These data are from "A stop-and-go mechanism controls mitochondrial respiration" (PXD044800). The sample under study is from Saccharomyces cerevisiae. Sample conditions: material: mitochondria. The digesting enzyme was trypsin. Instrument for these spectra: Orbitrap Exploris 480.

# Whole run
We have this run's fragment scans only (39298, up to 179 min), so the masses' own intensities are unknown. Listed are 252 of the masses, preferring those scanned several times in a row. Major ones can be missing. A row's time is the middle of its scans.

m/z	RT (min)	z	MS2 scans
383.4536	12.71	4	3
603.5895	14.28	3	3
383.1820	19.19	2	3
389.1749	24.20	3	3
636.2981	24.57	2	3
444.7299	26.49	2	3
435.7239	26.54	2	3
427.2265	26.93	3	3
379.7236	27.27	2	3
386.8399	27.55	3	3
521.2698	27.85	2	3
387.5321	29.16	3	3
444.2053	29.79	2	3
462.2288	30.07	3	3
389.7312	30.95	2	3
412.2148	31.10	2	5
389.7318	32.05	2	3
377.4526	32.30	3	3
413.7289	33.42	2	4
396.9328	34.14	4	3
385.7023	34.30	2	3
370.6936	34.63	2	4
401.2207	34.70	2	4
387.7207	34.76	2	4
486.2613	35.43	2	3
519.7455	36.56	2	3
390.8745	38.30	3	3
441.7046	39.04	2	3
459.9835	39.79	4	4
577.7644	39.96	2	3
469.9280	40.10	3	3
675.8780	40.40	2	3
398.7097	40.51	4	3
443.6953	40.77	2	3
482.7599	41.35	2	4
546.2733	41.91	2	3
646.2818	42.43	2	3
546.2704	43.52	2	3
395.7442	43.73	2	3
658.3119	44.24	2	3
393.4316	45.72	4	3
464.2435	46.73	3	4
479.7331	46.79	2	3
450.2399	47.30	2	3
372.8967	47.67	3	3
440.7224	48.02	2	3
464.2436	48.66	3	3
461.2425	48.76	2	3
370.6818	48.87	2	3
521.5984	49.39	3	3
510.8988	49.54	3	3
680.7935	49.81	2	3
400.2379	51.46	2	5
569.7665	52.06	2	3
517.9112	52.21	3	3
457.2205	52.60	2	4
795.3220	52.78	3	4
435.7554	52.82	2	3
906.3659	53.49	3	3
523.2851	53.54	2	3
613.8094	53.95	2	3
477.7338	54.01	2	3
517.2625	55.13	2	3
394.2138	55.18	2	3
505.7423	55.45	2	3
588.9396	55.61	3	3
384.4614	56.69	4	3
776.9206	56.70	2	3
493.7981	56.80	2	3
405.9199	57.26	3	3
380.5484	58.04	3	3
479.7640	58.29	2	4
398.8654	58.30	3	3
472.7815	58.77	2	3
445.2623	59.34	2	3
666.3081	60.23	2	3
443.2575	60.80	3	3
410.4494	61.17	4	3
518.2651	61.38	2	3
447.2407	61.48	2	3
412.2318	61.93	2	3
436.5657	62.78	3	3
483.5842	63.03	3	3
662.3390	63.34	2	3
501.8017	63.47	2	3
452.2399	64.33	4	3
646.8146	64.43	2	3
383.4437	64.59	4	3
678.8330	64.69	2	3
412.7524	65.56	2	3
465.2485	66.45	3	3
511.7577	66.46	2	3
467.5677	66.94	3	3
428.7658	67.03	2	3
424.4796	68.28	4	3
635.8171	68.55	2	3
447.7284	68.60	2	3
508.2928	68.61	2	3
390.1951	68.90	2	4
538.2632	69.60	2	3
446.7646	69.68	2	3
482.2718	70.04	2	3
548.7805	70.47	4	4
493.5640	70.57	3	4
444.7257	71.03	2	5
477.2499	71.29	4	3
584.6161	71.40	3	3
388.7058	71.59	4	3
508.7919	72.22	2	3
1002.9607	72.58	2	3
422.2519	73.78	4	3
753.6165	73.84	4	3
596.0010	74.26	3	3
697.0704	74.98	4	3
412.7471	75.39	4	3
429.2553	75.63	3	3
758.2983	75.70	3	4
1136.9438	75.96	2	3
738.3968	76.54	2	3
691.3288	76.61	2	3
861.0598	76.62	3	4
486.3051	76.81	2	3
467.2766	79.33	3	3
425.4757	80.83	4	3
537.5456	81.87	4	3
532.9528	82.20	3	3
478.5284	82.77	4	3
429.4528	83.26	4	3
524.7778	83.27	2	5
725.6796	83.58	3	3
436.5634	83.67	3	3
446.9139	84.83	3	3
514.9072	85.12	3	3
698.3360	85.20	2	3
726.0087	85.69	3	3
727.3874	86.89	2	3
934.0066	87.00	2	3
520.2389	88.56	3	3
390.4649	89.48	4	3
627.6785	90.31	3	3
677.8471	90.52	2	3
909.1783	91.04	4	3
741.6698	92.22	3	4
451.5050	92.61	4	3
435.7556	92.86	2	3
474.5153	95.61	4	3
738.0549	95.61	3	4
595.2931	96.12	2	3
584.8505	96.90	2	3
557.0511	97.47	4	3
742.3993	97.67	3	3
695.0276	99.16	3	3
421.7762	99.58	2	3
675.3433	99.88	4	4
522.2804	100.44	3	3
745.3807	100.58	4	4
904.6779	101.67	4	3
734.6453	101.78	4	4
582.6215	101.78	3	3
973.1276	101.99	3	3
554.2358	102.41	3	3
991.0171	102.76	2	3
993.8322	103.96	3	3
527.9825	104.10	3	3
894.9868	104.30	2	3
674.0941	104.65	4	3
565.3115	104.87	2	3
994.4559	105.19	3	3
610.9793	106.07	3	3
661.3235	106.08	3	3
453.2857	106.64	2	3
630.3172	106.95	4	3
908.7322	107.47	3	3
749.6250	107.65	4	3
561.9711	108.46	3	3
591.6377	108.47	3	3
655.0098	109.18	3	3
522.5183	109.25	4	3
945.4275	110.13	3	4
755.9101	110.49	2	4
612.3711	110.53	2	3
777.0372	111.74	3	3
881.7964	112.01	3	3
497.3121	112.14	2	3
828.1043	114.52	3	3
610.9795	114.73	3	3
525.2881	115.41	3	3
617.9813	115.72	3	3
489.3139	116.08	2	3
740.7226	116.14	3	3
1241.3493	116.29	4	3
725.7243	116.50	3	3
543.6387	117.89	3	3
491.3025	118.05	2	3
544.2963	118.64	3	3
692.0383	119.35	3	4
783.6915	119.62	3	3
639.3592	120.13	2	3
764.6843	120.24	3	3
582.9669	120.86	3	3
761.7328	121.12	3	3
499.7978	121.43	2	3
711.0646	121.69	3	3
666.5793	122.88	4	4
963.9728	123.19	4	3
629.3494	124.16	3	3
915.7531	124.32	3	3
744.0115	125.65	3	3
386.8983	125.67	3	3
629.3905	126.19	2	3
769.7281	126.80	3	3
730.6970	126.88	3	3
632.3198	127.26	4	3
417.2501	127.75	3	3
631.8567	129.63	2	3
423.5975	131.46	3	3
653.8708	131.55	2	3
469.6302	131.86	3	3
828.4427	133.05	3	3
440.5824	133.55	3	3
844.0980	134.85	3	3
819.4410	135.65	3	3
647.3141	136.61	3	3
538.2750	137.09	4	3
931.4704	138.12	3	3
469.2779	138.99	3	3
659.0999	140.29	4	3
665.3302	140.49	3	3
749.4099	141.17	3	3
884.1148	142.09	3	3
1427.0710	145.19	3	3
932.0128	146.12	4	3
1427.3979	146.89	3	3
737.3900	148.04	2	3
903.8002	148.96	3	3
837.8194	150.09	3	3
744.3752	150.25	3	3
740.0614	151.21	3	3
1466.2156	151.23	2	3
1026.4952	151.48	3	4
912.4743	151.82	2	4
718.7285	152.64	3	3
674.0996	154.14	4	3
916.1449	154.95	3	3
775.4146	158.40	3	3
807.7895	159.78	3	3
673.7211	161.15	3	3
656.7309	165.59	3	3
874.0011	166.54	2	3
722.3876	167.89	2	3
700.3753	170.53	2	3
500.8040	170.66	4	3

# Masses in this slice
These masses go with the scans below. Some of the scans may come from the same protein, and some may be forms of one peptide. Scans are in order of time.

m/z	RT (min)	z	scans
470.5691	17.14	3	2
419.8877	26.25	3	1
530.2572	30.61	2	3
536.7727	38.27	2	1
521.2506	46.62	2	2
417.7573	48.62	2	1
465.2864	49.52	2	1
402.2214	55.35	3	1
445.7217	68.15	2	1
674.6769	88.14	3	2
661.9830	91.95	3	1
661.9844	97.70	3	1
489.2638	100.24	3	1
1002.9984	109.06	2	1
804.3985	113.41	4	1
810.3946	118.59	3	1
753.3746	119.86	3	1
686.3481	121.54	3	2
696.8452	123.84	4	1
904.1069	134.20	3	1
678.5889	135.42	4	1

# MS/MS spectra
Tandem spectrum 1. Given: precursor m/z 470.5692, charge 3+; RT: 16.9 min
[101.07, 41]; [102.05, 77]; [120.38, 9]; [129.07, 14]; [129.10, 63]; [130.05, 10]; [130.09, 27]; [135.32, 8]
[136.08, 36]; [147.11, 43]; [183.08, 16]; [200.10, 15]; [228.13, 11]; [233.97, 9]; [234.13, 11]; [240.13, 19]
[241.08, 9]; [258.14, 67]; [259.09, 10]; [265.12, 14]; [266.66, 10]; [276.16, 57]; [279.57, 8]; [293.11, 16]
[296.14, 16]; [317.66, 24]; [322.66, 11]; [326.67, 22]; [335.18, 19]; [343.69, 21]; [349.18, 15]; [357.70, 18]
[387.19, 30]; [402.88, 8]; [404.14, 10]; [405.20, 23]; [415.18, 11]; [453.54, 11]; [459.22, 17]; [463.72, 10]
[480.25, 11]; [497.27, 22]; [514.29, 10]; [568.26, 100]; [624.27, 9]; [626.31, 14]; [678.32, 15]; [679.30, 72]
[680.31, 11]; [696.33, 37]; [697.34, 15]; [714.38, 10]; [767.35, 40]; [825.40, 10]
Interpreted peaks: [(147.11, "y1"), (276.16, "y2"), (405.20, "y3"), (568.26, "y4"), (696.33, "y5"), (767.35, "y6"), (129.10, "b2(2+)"), (258.14, "b4(2+)"), (714.38, "b6"), (357.70, "b6(2+)"), (130.09, "y1-NH3"), (387.19, "y3-H2O"), (678.32, "y5-H2O"), (679.30, "y5-NH3"), (497.27, "b4-H2O"), (626.31, "b5-NH3"), (697.34, "b6-NH3"), (349.18, "b6-NH3(2+)"), (825.40, "b7-NH3"), (200.10, "int(QA)"), (241.08, "int(EE-H2O)"), (259.09, "int(EE)"), (265.12, "int(YE-CO)"), (293.11, "int(YE)"), (101.07, "Imm-Q"), (102.05, "Imm-E"), (136.08, "Imm-Y")]
Ranking: {"KKEEQAQYEEK": "99%"}
Source protein: ATP synthase subunit e, mitochondrial (TIM11, P81449)

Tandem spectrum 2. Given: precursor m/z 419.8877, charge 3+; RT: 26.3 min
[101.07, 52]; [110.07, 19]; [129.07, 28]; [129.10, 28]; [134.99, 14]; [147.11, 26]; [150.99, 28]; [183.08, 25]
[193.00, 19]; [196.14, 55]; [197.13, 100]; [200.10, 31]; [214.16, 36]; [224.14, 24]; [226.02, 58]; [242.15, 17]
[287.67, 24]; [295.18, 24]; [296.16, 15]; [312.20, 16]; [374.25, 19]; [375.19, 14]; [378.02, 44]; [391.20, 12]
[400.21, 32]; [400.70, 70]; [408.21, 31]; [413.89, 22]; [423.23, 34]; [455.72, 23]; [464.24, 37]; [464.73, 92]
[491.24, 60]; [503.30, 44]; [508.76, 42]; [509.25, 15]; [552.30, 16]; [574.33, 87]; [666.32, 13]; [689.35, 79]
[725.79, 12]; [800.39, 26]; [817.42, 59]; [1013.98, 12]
Interpreted peaks: [(147.11, "y1"), (374.25, "y3"), (503.30, "y4"), (574.33, "y5"), (287.67, "y5(2+)"), (689.35, "y6"), (817.42, "y7"), (508.76, "y9(2+)"), (242.15, "b2"), (129.10, "y1-H2O"), (800.39, "y7-NH3"), (400.21, "y7-H2O(2+)"), (400.70, "y7-NH3(2+)"), (464.24, "y8-H2O(2+)"), (464.73, "y8-NH3(2+)"), (224.14, "b2-H2O"), (295.18, "b3-H2O"), (296.16, "b3-NH3"), (423.23, "b4-H2O"), (666.32, "b6-H2O"), (101.07, "a1"), (214.16, "a2"), (413.89, "precursor-H2O(3+)"), (200.10, "int(AQ)")]
Ranking: {"QIAQQDAERAK": "99%"}
Source protein: Prohibitin-1 (PHB1, P40961)

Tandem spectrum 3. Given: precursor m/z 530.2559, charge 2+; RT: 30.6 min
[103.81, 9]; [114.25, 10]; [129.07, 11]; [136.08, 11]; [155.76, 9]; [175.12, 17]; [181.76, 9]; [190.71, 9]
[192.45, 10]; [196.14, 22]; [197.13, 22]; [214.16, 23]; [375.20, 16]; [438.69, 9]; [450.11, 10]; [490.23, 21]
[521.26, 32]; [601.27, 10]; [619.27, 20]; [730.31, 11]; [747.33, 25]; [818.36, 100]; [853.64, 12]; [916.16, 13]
Interpreted peaks: [(175.12, "y1"), (375.20, "y3"), (490.23, "y4"), (619.27, "y5"), (747.33, "y6"), (818.36, "y7"), (601.27, "y5-H2O"), (730.31, "y6-NH3"), (214.16, "a2"), (521.26, "precursor-H2O(2+)")]
Ranking: {"QIAQQ[Deamidated]DAER": "95%"}
Source protein: Prohibitin-1 (PHB1, P40961)

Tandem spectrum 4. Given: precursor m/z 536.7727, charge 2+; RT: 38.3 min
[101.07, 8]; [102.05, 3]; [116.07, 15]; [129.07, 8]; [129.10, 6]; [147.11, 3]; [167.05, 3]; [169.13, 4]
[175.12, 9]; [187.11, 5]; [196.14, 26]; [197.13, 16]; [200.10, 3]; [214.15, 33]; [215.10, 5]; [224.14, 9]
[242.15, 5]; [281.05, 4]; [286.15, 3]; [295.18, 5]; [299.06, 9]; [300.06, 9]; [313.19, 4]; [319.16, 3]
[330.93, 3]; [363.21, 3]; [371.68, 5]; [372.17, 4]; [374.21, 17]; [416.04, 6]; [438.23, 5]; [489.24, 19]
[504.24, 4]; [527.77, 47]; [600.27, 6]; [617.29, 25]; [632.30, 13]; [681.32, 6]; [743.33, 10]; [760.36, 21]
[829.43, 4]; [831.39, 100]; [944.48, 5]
Interpreted peaks: none
Ranking: unassigned

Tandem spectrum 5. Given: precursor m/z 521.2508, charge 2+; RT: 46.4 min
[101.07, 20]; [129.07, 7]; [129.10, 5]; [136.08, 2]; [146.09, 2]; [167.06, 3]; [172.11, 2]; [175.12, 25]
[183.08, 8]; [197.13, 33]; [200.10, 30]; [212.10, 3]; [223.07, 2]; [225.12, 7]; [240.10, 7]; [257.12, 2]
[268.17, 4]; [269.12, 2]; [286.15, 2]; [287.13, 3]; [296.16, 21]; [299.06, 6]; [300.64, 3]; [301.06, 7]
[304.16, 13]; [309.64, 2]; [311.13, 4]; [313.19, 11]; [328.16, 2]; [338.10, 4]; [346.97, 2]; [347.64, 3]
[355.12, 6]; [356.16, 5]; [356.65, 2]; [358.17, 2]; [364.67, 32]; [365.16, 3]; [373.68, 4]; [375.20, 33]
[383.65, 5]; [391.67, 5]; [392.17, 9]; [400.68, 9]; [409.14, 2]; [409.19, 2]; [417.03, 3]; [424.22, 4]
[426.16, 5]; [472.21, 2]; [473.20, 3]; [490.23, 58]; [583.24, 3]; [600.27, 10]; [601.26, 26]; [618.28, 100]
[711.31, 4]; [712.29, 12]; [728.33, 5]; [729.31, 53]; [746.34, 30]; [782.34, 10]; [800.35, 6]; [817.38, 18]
Against scan 3, this peptide measures about 18.01 Da lighter. The peaks in common include that scan's y1, y3 and y4.
Interpreted peaks: [(175.12, "y1"), (304.16, "y2"), (375.20, "y3"), (490.23, "y4"), (618.28, "y5"), (309.64, "y5(2+)"), (746.34, "y6"), (373.68, "y6(2+)"), (817.38, "y7"), (409.19, "y7(2+)"), (225.12, "b2"), (296.16, "b3"), (424.22, "b4"), (287.13, "y2-NH3"), (358.17, "y3-NH3"), (472.21, "y4-H2O"), (473.20, "y4-NH3"), (600.27, "y5-H2O"), (601.26, "y5-NH3"), (300.64, "y5-H2O(2+)"), (728.33, "y6-H2O"), (729.31, "y6-NH3"), (364.67, "y6-H2O(2+)"), (365.16, "y6-NH3(2+)"), (800.35, "y7-NH3"), (400.68, "y7-NH3(2+)"), (197.13, "a2"), (268.17, "a3"), (172.11, "int(AQ-CO)"), (200.10, "int(AQ)"), (257.12, "int(QQ)"), (313.19, "int(IAQ)"), (328.16, "int(AQQ)"), (101.07, "Imm-Q")]
Ranking: {"[Gln->pyro-Glu]-QIAQQDAER": "99%"}
Source protein: Prohibitin-1 (PHB1, P40961)

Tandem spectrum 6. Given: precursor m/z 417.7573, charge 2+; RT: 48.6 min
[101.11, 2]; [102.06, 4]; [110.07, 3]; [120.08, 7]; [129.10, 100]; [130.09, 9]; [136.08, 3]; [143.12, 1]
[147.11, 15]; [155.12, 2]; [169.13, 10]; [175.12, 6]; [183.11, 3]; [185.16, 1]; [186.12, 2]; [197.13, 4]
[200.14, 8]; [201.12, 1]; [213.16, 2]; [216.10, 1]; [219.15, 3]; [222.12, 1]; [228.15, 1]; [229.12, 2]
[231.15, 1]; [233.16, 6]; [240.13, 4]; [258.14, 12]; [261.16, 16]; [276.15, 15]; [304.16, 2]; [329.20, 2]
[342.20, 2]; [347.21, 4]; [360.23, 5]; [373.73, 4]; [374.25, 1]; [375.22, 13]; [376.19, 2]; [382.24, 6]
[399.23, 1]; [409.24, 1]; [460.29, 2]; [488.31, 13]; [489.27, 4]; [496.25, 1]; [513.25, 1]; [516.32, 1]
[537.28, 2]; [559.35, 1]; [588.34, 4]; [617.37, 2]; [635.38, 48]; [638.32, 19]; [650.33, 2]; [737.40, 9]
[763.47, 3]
Interpreted peaks: [(147.11, "y1"), (276.15, "y2"), (375.22, "y3"), (488.31, "y4"), (635.38, "y5"), (763.47, "y6"), (382.24, "y6(2+)"), (200.14, "b2"), (347.21, "b3"), (460.29, "b4"), (559.35, "b5"), (129.10, "y1-H2O"), (130.09, "y1-NH3"), (258.14, "y2-H2O"), (617.37, "y5-H2O"), (373.73, "y6-NH3(2+)"), (183.11, "b2-NH3"), (329.20, "b3-H2O"), (409.24, "precursor-NH3(2+)"), (185.16, "int(LV-CO)"), (201.12, "int(VE-CO)"), (213.16, "int(LV)"), (229.12, "int(VE)"), (233.16, "int(FL-CO)"), (261.16, "int(FL)"), (342.20, "int(LVE)"), (360.23, "int(FLV)"), (489.27, "int(FLVE)"), (101.11, "Imm-K"), (102.06, "Imm-E"), (120.08, "Imm-F")]
Ranking: {"AKFLVEK": "99%"}
Source protein: Prohibitin-1 (PHB1, P40961)

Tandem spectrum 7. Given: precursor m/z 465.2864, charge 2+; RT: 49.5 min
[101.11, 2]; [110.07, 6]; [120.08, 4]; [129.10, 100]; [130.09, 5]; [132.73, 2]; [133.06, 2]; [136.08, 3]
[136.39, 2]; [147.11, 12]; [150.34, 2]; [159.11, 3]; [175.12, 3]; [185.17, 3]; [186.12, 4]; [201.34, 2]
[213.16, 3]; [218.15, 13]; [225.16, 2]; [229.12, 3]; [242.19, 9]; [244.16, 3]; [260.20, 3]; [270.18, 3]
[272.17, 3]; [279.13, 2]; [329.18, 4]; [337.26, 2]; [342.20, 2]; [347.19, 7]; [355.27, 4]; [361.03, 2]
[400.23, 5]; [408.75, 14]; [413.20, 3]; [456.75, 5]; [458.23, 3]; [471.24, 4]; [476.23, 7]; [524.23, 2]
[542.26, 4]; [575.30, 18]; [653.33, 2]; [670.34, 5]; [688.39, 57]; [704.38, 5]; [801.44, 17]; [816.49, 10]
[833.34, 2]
Interpreted peaks: [(147.11, "y1"), (218.15, "y2"), (347.19, "y3"), (476.23, "y4"), (575.30, "y5"), (688.39, "y6"), (816.49, "y7"), (408.75, "y7(2+)"), (242.19, "b2"), (355.27, "b3"), (129.10, "y1-H2O"), (130.09, "y1-NH3"), (329.18, "y3-H2O"), (458.23, "y4-H2O"), (400.23, "y7-NH3(2+)"), (225.16, "b2-NH3"), (337.26, "b3-H2O"), (185.17, "int(LV-CO)"), (213.16, "int(LV)"), (229.12, "int(VE)"), (342.20, "int(LVE)"), (471.24, "int(LVEE)"), (101.11, "Imm-K")]
Ranking: {"LKLVEEAK": "99%"}
Source protein: ATP synthase subunit e, mitochondrial (TIM11, P81449)

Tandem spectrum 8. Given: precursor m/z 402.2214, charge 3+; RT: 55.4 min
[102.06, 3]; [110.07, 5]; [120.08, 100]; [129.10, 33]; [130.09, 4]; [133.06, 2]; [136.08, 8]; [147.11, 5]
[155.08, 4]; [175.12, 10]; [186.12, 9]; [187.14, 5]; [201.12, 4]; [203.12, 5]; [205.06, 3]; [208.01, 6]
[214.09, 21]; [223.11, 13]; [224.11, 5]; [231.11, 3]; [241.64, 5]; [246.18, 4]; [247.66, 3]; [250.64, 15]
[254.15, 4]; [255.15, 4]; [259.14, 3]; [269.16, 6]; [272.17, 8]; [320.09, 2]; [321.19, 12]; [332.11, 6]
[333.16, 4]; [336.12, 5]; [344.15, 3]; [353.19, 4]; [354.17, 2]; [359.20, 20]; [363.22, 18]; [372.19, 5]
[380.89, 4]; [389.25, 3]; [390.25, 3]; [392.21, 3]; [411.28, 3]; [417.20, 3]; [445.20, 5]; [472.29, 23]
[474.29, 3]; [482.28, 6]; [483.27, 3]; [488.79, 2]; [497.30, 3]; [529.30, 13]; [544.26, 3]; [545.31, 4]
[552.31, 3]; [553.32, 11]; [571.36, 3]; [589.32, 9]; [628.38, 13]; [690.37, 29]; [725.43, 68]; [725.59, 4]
Interpreted peaks: [(175.12, "y1"), (272.17, "y2"), (359.20, "y3"), (472.29, "y4"), (571.36, "y5"), (628.38, "y6"), (725.43, "y7"), (363.22, "y7(2+)"), (529.30, "y10(2+)"), (255.15, "y2-NH3"), (497.30, "y10-CH4SO(2+)"), (231.11, "b2-CH4SO"), (380.89, "precursor-CH4SO(3+)"), (155.08, "int(PG)"), (186.12, "int(GK)"), (201.12, "int(LS)"), (205.06, "int(M[Oxidation]G)"), (254.15, "int(PGV)"), (333.16, "int(M[Oxidation]GK)"), (120.08, "Imm-F")]
Ranking: {"FM[Oxidation]GKPGVLSPR": "99%"}
Source protein: Holocytochrome-c synthase (CYC3, P06182)

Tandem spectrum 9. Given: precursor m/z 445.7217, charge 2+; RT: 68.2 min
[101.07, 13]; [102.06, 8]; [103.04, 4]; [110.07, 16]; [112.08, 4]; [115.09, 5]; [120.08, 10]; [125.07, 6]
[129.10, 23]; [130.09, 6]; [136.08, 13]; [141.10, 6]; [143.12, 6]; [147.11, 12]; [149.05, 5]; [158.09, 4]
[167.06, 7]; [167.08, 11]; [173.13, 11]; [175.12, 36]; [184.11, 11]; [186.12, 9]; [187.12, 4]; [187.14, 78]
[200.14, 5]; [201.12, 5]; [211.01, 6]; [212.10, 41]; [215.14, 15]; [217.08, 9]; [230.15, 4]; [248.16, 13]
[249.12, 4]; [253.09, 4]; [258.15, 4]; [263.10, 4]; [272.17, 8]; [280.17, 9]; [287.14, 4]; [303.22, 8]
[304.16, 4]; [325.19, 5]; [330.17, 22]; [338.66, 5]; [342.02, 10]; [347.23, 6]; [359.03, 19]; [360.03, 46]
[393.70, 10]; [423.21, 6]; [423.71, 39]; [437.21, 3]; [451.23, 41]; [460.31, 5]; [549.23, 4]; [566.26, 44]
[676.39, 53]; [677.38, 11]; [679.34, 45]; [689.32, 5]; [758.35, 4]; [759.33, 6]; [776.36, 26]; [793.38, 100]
Interpreted peaks: [(175.12, "y1"), (304.16, "y2"), (451.23, "y3"), (566.26, "y4"), (679.34, "y5"), (793.38, "y6"), (212.10, "b2"), (325.19, "b3"), (158.09, "y1-NH3"), (287.14, "y2-NH3"), (549.23, "y4-NH3"), (776.36, "y6-NH3"), (184.11, "a2"), (437.21, "precursor-NH3(2+)"), (102.06, "Imm-E"), (120.08, "Imm-F")]
Ranking: {"PNIDFER": "99%"}
Source protein: ATP synthase subunit e, mitochondrial (TIM11, P81449)

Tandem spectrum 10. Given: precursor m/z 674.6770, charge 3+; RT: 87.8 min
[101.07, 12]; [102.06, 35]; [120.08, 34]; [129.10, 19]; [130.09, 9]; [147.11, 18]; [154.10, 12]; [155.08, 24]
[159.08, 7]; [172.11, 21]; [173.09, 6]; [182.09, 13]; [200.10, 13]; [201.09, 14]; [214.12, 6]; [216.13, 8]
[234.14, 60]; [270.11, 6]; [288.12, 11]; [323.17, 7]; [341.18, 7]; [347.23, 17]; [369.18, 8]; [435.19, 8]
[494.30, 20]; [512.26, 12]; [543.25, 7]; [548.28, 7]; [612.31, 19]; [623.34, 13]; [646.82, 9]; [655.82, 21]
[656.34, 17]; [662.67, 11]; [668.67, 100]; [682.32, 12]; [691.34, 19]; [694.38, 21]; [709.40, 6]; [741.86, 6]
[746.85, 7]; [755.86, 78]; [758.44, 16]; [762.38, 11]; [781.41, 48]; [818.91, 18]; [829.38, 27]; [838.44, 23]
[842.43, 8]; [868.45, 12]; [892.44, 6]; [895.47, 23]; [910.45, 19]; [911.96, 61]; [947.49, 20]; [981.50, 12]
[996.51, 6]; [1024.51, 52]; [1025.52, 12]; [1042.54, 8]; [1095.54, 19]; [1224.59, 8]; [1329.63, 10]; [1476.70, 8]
Interpreted peaks: [(147.11, "y1"), (234.14, "y2"), (347.23, "y3"), (494.30, "y4"), (623.34, "y5"), (694.38, "y6"), (781.41, "y7"), (910.45, "y8"), (981.50, "y9"), (762.38, "y14(2+)"), (818.91, "y15(2+)"), (868.45, "y16(2+)"), (911.96, "y17(2+)"), (947.49, "y18(2+)"), (200.10, "b2"), (129.10, "y1-H2O"), (130.09, "y1-NH3"), (216.13, "y2-H2O"), (892.44, "y8-H2O"), (182.09, "b2-H2O"), (270.11, "b3-NH3"), (369.18, "b4-NH3"), (709.40, "b7-NH3"), (838.44, "b8-NH3"), (895.47, "b9-NH3"), (1024.51, "b10-NH3"), (512.26, "b10-H2O(2+)"), (1095.54, "b11-NH3"), (548.28, "b11-NH3(2+)"), (1224.59, "b12-NH3"), (612.31, "b12-H2O(2+)"), (655.82, "b13-H2O(2+)"), (691.34, "b14-H2O(2+)"), (755.86, "b15-H2O(2+)"), (829.38, "b16-H2O(2+)"), (101.07, "a1"), (172.11, "a2"), (668.67, "precursor-H2O(3+)"), (159.08, "int(AS)"), (173.09, "int(AE-CO)"), (201.09, "int(AE)"), (288.12, "int(AES)"), (435.19, "int(SAEF)"), (102.06, "Imm-E"), (120.08, "Imm-F")]
Ranking: {"QASVIRAEGEAESAEFISK": "99%"}
Source protein: Prohibitin-1 (PHB1, P40961)

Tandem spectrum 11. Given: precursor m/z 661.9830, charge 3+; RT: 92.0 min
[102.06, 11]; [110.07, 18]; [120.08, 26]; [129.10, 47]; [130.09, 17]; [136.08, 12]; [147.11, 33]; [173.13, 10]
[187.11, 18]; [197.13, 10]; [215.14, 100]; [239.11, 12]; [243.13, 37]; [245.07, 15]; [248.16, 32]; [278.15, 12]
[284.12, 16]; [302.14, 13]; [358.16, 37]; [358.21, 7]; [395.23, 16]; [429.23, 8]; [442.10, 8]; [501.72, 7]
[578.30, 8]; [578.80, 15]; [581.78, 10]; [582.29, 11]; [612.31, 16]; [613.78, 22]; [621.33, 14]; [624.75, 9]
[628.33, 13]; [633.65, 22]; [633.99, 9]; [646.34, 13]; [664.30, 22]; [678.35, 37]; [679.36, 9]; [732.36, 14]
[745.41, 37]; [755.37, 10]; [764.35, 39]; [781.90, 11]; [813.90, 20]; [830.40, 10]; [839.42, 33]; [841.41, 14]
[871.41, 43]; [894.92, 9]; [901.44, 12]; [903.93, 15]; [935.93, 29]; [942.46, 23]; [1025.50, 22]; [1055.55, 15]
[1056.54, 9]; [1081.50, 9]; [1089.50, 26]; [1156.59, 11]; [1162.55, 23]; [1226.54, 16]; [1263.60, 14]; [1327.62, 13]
Interpreted peaks: [(147.11, "y1"), (248.16, "y2"), (395.23, "y3"), (621.33, "y5"), (678.35, "y6"), (1089.50, "y9"), (1226.54, "y10"), (613.78, "y10(2+)"), (1327.62, "y11"), (664.30, "y11(2+)"), (764.35, "y13(2+)"), (813.90, "y14(2+)"), (871.41, "y15(2+)"), (935.93, "y16(2+)"), (243.13, "b2"), (358.16, "b3"), (129.10, "y1-H2O"), (130.09, "y1-NH3"), (215.14, "a2"), (187.11, "int(VS)"), (239.11, "int(TH)"), (284.12, "int(GPE)"), (302.14, "int(DVS)"), (102.06, "Imm-E"), (110.07, "Imm-H"), (120.08, "Imm-F")]
Ranking: {"LEDVSITHM[Dioxidation]TFGPEFTK": "85%"}
Source protein: Prohibitin-1 (PHB1, P40961)

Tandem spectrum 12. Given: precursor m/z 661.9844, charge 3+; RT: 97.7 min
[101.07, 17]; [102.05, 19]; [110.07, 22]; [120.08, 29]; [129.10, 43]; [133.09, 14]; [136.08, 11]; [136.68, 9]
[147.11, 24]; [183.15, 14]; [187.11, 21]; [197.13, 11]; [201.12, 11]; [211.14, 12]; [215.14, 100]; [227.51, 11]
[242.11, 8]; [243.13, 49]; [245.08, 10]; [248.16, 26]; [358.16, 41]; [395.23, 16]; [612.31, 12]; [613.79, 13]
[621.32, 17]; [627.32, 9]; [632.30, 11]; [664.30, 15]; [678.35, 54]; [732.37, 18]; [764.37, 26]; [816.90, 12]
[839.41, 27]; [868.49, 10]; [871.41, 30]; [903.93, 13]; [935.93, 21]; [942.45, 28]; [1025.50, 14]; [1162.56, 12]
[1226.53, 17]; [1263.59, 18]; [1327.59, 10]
Interpreted peaks: [(147.11, "y1"), (248.16, "y2"), (395.23, "y3"), (621.32, "y5"), (678.35, "y6"), (613.79, "y10(2+)"), (1327.59, "y11"), (664.30, "y11(2+)"), (764.37, "y13(2+)"), (871.41, "y15(2+)"), (935.93, "y16(2+)"), (243.13, "b2"), (358.16, "b3"), (129.10, "y1-H2O"), (1162.56, "y10-CH4SO"), (632.30, "y11-CH4SO(2+)"), (732.37, "y13-CH4SO(2+)"), (839.41, "y15-CH4SO(2+)"), (903.93, "y16-CH4SO(2+)"), (215.14, "a2"), (187.11, "int(VS)"), (201.12, "int(SI)"), (245.08, "int(ED)"), (102.05, "Imm-E"), (110.07, "Imm-H"), (120.08, "Imm-F")]
Ranking: {"LEDVSITH[Oxidation]M[Oxidation]TFGPEFTK": "40%"}
Source protein: Prohibitin-1 (PHB1, P40961), if the peptide is right

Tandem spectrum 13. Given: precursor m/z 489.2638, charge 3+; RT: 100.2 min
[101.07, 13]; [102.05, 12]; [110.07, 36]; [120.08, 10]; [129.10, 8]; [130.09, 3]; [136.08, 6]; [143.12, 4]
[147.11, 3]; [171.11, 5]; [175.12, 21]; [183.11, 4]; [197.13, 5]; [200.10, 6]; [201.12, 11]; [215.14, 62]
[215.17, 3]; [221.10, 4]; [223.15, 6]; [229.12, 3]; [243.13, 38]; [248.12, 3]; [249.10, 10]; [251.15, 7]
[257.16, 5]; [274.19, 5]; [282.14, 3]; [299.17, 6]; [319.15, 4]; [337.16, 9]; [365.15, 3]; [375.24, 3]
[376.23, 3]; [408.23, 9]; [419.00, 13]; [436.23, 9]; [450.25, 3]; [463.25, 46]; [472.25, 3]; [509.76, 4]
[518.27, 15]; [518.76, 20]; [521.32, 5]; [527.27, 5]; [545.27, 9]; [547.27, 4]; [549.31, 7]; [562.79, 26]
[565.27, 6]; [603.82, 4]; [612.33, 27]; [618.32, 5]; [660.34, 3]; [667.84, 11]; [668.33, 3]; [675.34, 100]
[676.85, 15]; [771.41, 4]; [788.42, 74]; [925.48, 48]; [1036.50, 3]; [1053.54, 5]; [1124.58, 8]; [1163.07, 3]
Interpreted peaks: [(175.12, "y1"), (450.25, "y3"), (565.27, "y4"), (1124.58, "y9"), (562.79, "y9(2+)"), (612.33, "y10(2+)"), (243.13, "b2"), (547.27, "y4-H2O"), (603.82, "y10-NH3(2+)"), (102.05, "a1"), (215.14, "a2"), (101.07, "Imm-Q"), (120.08, "Imm-F")]
Ranking: {"EIVGQVFKDFQR": "90%", "IEVGQVFKDFQR": "5%"}
Source protein: Protein arginine N-methyltransferase HSL7 (HSL7, P38274)

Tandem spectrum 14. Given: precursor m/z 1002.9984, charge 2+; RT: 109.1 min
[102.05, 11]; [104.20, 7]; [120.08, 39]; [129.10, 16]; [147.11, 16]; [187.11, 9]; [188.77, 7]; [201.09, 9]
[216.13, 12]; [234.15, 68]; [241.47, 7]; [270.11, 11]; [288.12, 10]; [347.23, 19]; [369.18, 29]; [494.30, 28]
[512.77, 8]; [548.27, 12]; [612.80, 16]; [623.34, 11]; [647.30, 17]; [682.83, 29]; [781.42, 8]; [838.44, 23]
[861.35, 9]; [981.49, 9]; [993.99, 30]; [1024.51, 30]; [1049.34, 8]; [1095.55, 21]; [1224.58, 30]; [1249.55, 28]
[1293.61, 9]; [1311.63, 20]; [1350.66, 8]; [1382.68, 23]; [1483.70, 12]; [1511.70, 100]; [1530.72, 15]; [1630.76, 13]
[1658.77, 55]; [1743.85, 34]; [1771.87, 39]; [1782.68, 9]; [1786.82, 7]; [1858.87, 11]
Compared with scan 10, the neutral mass is about 17.03 Da lighter. Recurring here: scan 10's y1, y2, y3, y4, y5, y7 and y9.
Interpreted peaks: [(147.11, "y1"), (234.15, "y2"), (347.23, "y3"), (494.30, "y4"), (623.34, "y5"), (781.42, "y7"), (981.49, "y9"), (270.11, "b3"), (369.18, "b4"), (838.44, "b8"), (1024.51, "b10"), (512.77, "b10(2+)"), (1095.55, "b11"), (548.27, "b11(2+)"), (1224.58, "b12"), (612.80, "b12(2+)"), (1311.63, "b13"), (1382.68, "b14"), (1511.70, "b15"), (1658.77, "b16"), (1771.87, "b17"), (1858.87, "b18"), (129.10, "y1-H2O"), (216.13, "y2-H2O"), (1293.61, "b13-H2O"), (647.30, "b13-H2O(2+)"), (682.83, "b14-H2O(2+)"), (1483.70, "a15"), (993.99, "precursor-H2O(2+)"), (187.11, "int(SV)"), (201.09, "int(AE)"), (288.12, "int(AES)"), (102.05, "Imm-E"), (120.08, "Imm-F")]
Ranking: {"[Gln->pyro-Glu]-QASVIRAEGEAESAEFISK": "99%"}
Source protein: Prohibitin-1 (PHB1, P40961)

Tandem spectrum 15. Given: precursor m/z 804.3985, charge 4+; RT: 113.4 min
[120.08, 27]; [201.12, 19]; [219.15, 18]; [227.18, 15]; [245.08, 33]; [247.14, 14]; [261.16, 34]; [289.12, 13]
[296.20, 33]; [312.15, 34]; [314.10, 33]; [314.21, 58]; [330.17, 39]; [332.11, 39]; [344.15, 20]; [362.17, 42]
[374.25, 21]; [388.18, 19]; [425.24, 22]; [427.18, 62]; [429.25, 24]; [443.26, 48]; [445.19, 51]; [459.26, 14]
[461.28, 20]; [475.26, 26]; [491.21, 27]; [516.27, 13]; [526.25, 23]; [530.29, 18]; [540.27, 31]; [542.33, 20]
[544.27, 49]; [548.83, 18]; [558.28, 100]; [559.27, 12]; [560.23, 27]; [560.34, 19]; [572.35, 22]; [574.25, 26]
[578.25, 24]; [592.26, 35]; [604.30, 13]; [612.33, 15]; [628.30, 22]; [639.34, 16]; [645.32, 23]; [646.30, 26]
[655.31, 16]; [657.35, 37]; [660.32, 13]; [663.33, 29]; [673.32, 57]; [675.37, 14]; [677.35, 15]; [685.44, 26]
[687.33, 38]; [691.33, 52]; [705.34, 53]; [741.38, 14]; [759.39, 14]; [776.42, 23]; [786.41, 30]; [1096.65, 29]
Interpreted peaks: [(459.26, "y4"), (572.35, "y5"), (685.44, "y6"), (1096.65, "y10"), (548.83, "y10(2+)"), (289.12, "b3"), (388.18, "b4")]
Ranking: {"SSNVVYLPSQHSGGGNSESSGSPNSLLLNIGR": "60%"}
Source protein: Prohibitin-1 (PHB1, P40961), if the peptide is right

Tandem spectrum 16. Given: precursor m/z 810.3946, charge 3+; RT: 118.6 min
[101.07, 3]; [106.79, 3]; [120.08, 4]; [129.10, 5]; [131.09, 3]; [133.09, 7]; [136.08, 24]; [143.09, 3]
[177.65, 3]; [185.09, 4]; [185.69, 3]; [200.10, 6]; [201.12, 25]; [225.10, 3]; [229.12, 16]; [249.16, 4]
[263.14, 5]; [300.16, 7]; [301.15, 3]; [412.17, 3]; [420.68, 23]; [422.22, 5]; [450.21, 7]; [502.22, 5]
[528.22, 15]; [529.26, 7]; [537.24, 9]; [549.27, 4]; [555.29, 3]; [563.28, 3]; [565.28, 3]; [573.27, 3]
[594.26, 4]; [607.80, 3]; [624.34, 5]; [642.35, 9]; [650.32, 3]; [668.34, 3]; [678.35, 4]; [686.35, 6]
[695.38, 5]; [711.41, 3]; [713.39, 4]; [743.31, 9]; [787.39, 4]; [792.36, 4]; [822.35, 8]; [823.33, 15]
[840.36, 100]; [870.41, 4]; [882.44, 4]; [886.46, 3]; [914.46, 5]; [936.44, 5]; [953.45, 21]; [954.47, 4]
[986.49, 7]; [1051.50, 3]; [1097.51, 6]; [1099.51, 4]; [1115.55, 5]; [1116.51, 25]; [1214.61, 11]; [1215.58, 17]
Interpreted peaks: [(528.22, "y6"), (743.31, "y8"), (840.36, "y9"), (420.68, "y9(2+)"), (953.45, "y10"), (1116.51, "y11"), (1215.58, "y12"), (229.12, "b2"), (300.16, "b3"), (529.26, "b5"), (642.35, "b6"), (713.39, "b7"), (914.46, "b9"), (1115.55, "b11"), (1214.61, "b12"), (822.35, "y9-H2O"), (823.33, "y9-NH3"), (412.17, "y9-NH3(2+)"), (936.44, "y10-NH3"), (624.34, "b6-H2O"), (695.38, "b7-H2O"), (1097.51, "b11-H2O"), (201.12, "a2"), (886.46, "a9"), (185.09, "int(PS)"), (200.10, "int(AQ)"), (225.10, "int(HS)"), (263.14, "int(VY)"), (301.15, "int(AQT)"), (450.21, "int(PSQH)"), (537.24, "int(PSQHS)"), (594.26, "int(PSQHSG)"), (101.07, "Imm-Q"), (136.08, "Imm-Y")]
Ranking: {"DIAQTLANSSNVVYLPSQHSGGGN": "99%"}
Source protein: Prohibitin-1 (PHB1, P40961)

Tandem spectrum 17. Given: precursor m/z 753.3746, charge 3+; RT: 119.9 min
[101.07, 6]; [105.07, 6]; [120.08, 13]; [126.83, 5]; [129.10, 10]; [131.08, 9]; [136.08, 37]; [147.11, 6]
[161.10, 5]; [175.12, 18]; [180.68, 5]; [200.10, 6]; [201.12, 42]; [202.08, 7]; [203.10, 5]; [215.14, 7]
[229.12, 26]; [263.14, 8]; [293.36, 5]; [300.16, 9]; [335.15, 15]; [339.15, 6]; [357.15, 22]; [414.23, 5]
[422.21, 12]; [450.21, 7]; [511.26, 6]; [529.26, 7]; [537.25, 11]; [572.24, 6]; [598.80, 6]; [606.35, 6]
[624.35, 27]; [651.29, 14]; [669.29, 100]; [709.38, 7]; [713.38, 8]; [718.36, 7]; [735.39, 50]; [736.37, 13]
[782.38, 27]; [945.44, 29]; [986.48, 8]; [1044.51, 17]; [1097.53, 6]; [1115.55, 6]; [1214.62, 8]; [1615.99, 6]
Relative to scan 16, this peptide measures about 171.06 Da lighter. Shared peaks include scan 16's b2, b3, b5, b7, b11 and b12. Moved by the same mass, divided by the ion's charge: that scan's y6 to 357.15 (y4 here), y8 to 572.24 (y6 here), y9 to 669.29 (y7 here), y9(2+) to 335.15 (y7(2+) here), y10 to 782.38 (y8 here).
Interpreted peaks: [(357.15, "y4"), (572.24, "y6"), (669.29, "y7"), (335.15, "y7(2+)"), (782.38, "y8"), (945.44, "y9"), (1044.51, "y10"), (229.12, "b2"), (300.16, "b3"), (529.26, "b5"), (713.38, "b7"), (1115.55, "b11"), (1214.62, "b12"), (202.08, "y3-H2O"), (339.15, "y4-H2O"), (651.29, "y7-H2O"), (511.26, "b5-H2O"), (624.35, "b6-H2O"), (1097.53, "b11-H2O"), (201.12, "a2"), (200.10, "int(AQ)"), (215.14, "int(TL)"), (263.14, "int(VY)"), (101.07, "Imm-Q"), (136.08, "Imm-Y")]
Ranking: {"DIAQTLANSSNVVYLPSQHSGG": "99%"}
Source protein: Prohibitin-1 (PHB1, P40961)

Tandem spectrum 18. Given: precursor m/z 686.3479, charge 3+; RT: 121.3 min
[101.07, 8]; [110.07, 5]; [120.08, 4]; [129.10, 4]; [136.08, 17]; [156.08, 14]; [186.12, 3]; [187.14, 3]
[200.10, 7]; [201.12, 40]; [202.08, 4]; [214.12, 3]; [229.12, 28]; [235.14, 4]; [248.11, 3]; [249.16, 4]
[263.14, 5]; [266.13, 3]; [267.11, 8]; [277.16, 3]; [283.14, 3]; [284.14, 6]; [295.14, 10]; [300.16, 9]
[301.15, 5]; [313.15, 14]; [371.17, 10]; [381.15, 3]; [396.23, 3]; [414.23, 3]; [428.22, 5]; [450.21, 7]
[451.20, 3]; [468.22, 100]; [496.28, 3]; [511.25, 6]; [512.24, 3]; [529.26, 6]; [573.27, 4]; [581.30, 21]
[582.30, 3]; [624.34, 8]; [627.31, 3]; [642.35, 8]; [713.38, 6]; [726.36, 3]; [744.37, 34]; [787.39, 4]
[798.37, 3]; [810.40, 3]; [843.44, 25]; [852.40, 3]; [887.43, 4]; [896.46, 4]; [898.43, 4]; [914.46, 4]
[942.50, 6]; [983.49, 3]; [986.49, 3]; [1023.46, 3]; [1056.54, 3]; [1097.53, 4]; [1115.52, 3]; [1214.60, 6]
Against scan 17, this peptide measures about 201.08 Da lighter. The peaks in common include scan 17's b2, b3, b5, b7 and b12. Shifted by that mass: that scan's b11 to 914.46 (b9 here), y4 to 156.08 (y1 here), y6 to 371.17 (y3 here), y7 to 468.22 (y4 here), y8 to 581.30 (y5 here).
Interpreted peaks: [(156.08, "y1"), (284.14, "y2"), (371.17, "y3"), (468.22, "y4"), (581.30, "y5"), (744.37, "y6"), (843.44, "y7"), (942.50, "y8"), (1056.54, "y9"), (229.12, "b2"), (300.16, "b3"), (428.22, "b4"), (529.26, "b5"), (642.35, "b6"), (713.38, "b7"), (914.46, "b9"), (1115.52, "b11"), (1214.60, "b12"), (266.13, "y2-H2O"), (267.11, "y2-NH3"), (450.21, "y4-H2O"), (451.20, "y4-NH3"), (726.36, "y6-H2O"), (511.25, "b5-H2O"), (512.24, "b5-NH3"), (624.34, "b6-H2O"), (810.40, "b8-NH3"), (896.46, "b9-H2O"), (983.49, "b10-H2O"), (1097.53, "b11-H2O"), (201.12, "a2"), (186.12, "int(NV-CO)"), (200.10, "int(AQ)"), (202.08, "int(NS)"), (214.12, "int(NV)"), (235.14, "int(VY-CO)"), (249.16, "int(YL-CO)"), (263.14, "int(VY)"), (277.16, "int(YL)"), (283.14, "int(AQT-H2O)"), (295.14, "int(PSQ-H2O)"), (301.15, "int(AQT)"), (313.15, "int(PSQ)"), (414.23, "int(IAQT)"), (101.07, "Imm-Q"), (110.07, "Imm-H"), (136.08, "Imm-Y")]
Ranking: {"DIAQTLANSSNVVYLPSQH": "99%"}
Source protein: Prohibitin-1 (PHB1, P40961)

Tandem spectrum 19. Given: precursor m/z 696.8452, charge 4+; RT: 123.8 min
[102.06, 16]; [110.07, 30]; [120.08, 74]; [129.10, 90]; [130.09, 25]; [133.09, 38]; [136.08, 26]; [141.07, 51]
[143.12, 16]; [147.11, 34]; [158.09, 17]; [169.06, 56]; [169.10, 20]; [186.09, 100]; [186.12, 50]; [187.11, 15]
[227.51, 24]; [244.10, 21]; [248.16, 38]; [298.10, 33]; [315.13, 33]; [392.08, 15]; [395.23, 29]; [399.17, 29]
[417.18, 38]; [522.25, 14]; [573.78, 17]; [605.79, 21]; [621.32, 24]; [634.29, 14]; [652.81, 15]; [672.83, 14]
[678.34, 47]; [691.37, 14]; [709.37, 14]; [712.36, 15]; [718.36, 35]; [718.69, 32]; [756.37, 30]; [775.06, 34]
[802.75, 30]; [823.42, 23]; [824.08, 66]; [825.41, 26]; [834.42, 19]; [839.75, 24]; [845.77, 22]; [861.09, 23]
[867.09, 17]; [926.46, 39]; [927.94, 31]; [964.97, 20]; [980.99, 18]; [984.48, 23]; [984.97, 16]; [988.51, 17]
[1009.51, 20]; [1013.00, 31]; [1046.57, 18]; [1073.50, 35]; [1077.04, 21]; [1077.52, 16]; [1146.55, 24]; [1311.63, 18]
Against scan 11, the neutral mass is about 800.42 Da heavier. Recurring here: scan 11's y1, y2, y3, y5 and y6.
Interpreted peaks: [(147.11, "y1"), (248.16, "y2"), (395.23, "y3"), (621.32, "y5"), (678.34, "y6"), (825.41, "y7"), (926.46, "y8"), (1073.50, "y9"), (605.79, "y10(2+)"), (756.37, "y13(2+)"), (927.94, "y16(2+)"), (984.48, "y17(2+)"), (1077.04, "y18(2+)"), (718.36, "y18(3+)"), (775.06, "y20(3+)"), (824.08, "y21(3+)"), (867.09, "y22(3+)"), (186.09, "b2"), (315.13, "b3"), (129.10, "y1-H2O"), (130.09, "y1-NH3"), (169.06, "b2-NH3"), (298.10, "b3-NH3"), (158.09, "a2"), (169.10, "int(VS-H2O)"), (187.11, "int(VS)"), (244.10, "int(NE)"), (102.06, "Imm-E"), (110.07, "Imm-H"), (120.08, "Imm-F")]
Ranking: {"ANEFGIK[Carbamidomethyl]LEDVSITHM[Oxidation]TFGPEFTK": "70%"}
Source protein: Prohibitin-1 (PHB1, P40961), if the peptide is right

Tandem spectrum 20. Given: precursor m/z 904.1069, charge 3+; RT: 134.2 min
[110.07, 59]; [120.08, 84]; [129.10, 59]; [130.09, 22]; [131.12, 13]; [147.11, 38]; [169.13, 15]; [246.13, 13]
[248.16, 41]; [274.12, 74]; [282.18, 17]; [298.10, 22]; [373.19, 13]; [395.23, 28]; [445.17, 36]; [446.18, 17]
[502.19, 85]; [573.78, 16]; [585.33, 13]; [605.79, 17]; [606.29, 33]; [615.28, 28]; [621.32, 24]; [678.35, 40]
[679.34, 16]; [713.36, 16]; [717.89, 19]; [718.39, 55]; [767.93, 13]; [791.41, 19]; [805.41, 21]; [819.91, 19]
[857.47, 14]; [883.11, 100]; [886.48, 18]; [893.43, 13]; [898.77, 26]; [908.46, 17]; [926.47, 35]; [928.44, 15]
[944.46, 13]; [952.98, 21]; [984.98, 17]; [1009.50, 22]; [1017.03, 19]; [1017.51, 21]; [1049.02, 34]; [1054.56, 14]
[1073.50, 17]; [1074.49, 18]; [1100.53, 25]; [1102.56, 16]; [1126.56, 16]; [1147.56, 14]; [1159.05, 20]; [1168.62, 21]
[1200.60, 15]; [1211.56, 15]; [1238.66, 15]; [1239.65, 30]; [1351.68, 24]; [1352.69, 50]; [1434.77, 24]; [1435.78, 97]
Relative to scan 11, this peptide measures about 726.37 Da heavier. Recurring here: scan 11's y1, y2, y3, y5 and y6.
Interpreted peaks: [(147.11, "y1"), (248.16, "y2"), (395.23, "y3"), (621.32, "y5"), (678.35, "y6"), (926.47, "y8"), (1073.50, "y9"), (605.79, "y10(2+)"), (298.10, "b3"), (445.17, "b4"), (502.19, "b5"), (615.28, "b6"), (1100.53, "b10"), (129.10, "y1-H2O"), (130.09, "y1-NH3"), (908.46, "y8-H2O"), (1009.50, "y9-CH4SO"), (573.78, "y10-CH4SO(2+)"), (110.07, "Imm-H"), (120.08, "Imm-F")]
Ranking: {"AN[Ammonia-loss]EFGIKLEDVSITHM[Oxidation]TFGPEFTK": "70%"}
Source protein: Prohibitin-1 (PHB1, P40961), if the peptide is right

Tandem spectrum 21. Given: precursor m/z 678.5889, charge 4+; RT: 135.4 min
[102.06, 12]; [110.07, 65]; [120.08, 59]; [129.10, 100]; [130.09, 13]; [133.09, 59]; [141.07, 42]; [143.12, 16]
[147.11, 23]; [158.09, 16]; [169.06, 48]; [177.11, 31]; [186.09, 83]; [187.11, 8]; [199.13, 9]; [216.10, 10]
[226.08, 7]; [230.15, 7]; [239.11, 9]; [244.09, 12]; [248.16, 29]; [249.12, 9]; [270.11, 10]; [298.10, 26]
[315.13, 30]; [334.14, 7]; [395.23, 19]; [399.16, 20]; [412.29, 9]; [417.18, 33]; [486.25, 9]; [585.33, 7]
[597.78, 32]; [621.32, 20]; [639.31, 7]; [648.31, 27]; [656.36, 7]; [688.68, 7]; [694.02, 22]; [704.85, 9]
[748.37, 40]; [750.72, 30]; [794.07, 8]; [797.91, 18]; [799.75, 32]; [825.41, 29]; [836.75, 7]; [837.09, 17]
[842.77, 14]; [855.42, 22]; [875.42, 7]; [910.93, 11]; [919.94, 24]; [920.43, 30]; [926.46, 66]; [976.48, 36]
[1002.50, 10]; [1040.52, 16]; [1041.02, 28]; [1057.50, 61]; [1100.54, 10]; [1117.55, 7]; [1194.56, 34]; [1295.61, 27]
Against scan 11, this peptide measures about 727.40 Da heavier. Recurring here: that scan's y1, y2, y3 and y5.
Interpreted peaks: [(147.11, "y1"), (248.16, "y2"), (395.23, "y3"), (621.32, "y5"), (825.41, "y7"), (926.46, "y8"), (1057.50, "y9"), (1194.56, "y10"), (597.78, "y10(2+)"), (1295.61, "y11"), (648.31, "y11(2+)"), (704.85, "y12(2+)"), (748.37, "y13(2+)"), (797.91, "y14(2+)"), (855.42, "y15(2+)"), (919.94, "y16(2+)"), (976.48, "y17(2+)"), (1040.52, "y18(2+)"), (694.02, "y18(3+)"), (750.72, "y20(3+)"), (799.75, "y21(3+)"), (842.77, "y22(3+)"), (186.09, "b2"), (315.13, "b3"), (1117.55, "b10"), (129.10, "y1-H2O"), (130.09, "y1-NH3"), (230.15, "y2-H2O"), (639.31, "y11-H2O(2+)"), (910.93, "y16-H2O(2+)"), (169.06, "b2-NH3"), (298.10, "b3-NH3"), (158.09, "a2"), (187.11, "int(VS)"), (216.10, "int(NE-CO)"), (226.08, "int(NE-H2O)"), (239.11, "int(TH)"), (244.09, "int(NE)"), (249.12, "int(TF)"), (334.14, "int(EFG)"), (412.29, "int(GIKL)"), (486.25, "int(KLED)"), (102.06, "Imm-E"), (110.07, "Imm-H"), (120.08, "Imm-F"), (920.43, "y16(2+) M+1"), (1041.02, "y18(2+) M+1")]
Ranking: {"ANEFGIKLEDVSITHMTFGPEFTK": "99%"}
Source protein: Prohibitin-1 (PHB1, P40961)

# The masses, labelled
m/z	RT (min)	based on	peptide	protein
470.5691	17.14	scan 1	KKEEQAQYEEK	TIM11
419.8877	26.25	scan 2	QIAQQDAERAK	PHB1
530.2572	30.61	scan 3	QIAQQ[Deamidated]DAER	PHB1
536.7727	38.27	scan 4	no label	-
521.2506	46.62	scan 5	[Gln->pyro-Glu]-QIAQQDAER	PHB1
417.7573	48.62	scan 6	AKFLVEK	PHB1
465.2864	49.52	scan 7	LKLVEEAK	TIM11
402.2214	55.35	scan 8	FM[Oxidation]GKPGVLSPR	CYC3
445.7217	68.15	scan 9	PNIDFER	TIM11
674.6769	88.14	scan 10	QASVIRAEGEAESAEFISK	PHB1
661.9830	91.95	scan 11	LEDVSITHM[Dioxidation]TFGPEFTK	PHB1
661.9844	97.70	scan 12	LEDVSITH[Oxidation]M[Oxidation]TFGPEFTK (only a guess)	PHB1, if the peptide is right
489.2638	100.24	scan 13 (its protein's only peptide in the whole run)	EIVGQVFKDFQR	HSL7 (rests on one peptide)
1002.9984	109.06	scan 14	[Gln->pyro-Glu]-QASVIRAEGEAESAEFISK	PHB1
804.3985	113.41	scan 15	SSNVVYLPSQHSGGGNSESSGSPNSLLLNIGR (uncertain)	PHB1, if the peptide is right
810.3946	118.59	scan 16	DIAQTLANSSNVVYLPSQHSGGGN	PHB1
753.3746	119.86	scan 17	DIAQTLANSSNVVYLPSQHSGG	PHB1
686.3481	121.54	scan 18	DIAQTLANSSNVVYLPSQH	PHB1
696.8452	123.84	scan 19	ANEFGIK[Carbamidomethyl]LEDVSITHM[Oxidation]TFGPEFTK (uncertain)	PHB1, if the peptide is right
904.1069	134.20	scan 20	AN[Ammonia-loss]EFGIKLEDVSITHM[Oxidation]TFGPEFTK (uncertain)	PHB1, if the peptide is right
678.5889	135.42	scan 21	ANEFGIKLEDVSITHMTFGPEFTK	PHB1

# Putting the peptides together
- Scans 1, 7 and 9: 3 peptides of ATP synthase subunit e, mitochondrial (TIM11, P81449). These scans cover residues 32-50 and 76-82 of its 96 residues.
- Scans 2, 3, 5, 6, 10, 11, 14, 16, 17, 18 and 21: 9 peptides of Prohibitin-1 (PHB1, P40961). These scans cover residues 160-183, 189-204, 210-228 and 248-271 of its 287 residues. Scans 12, 15, 19 and 20 may belong here too.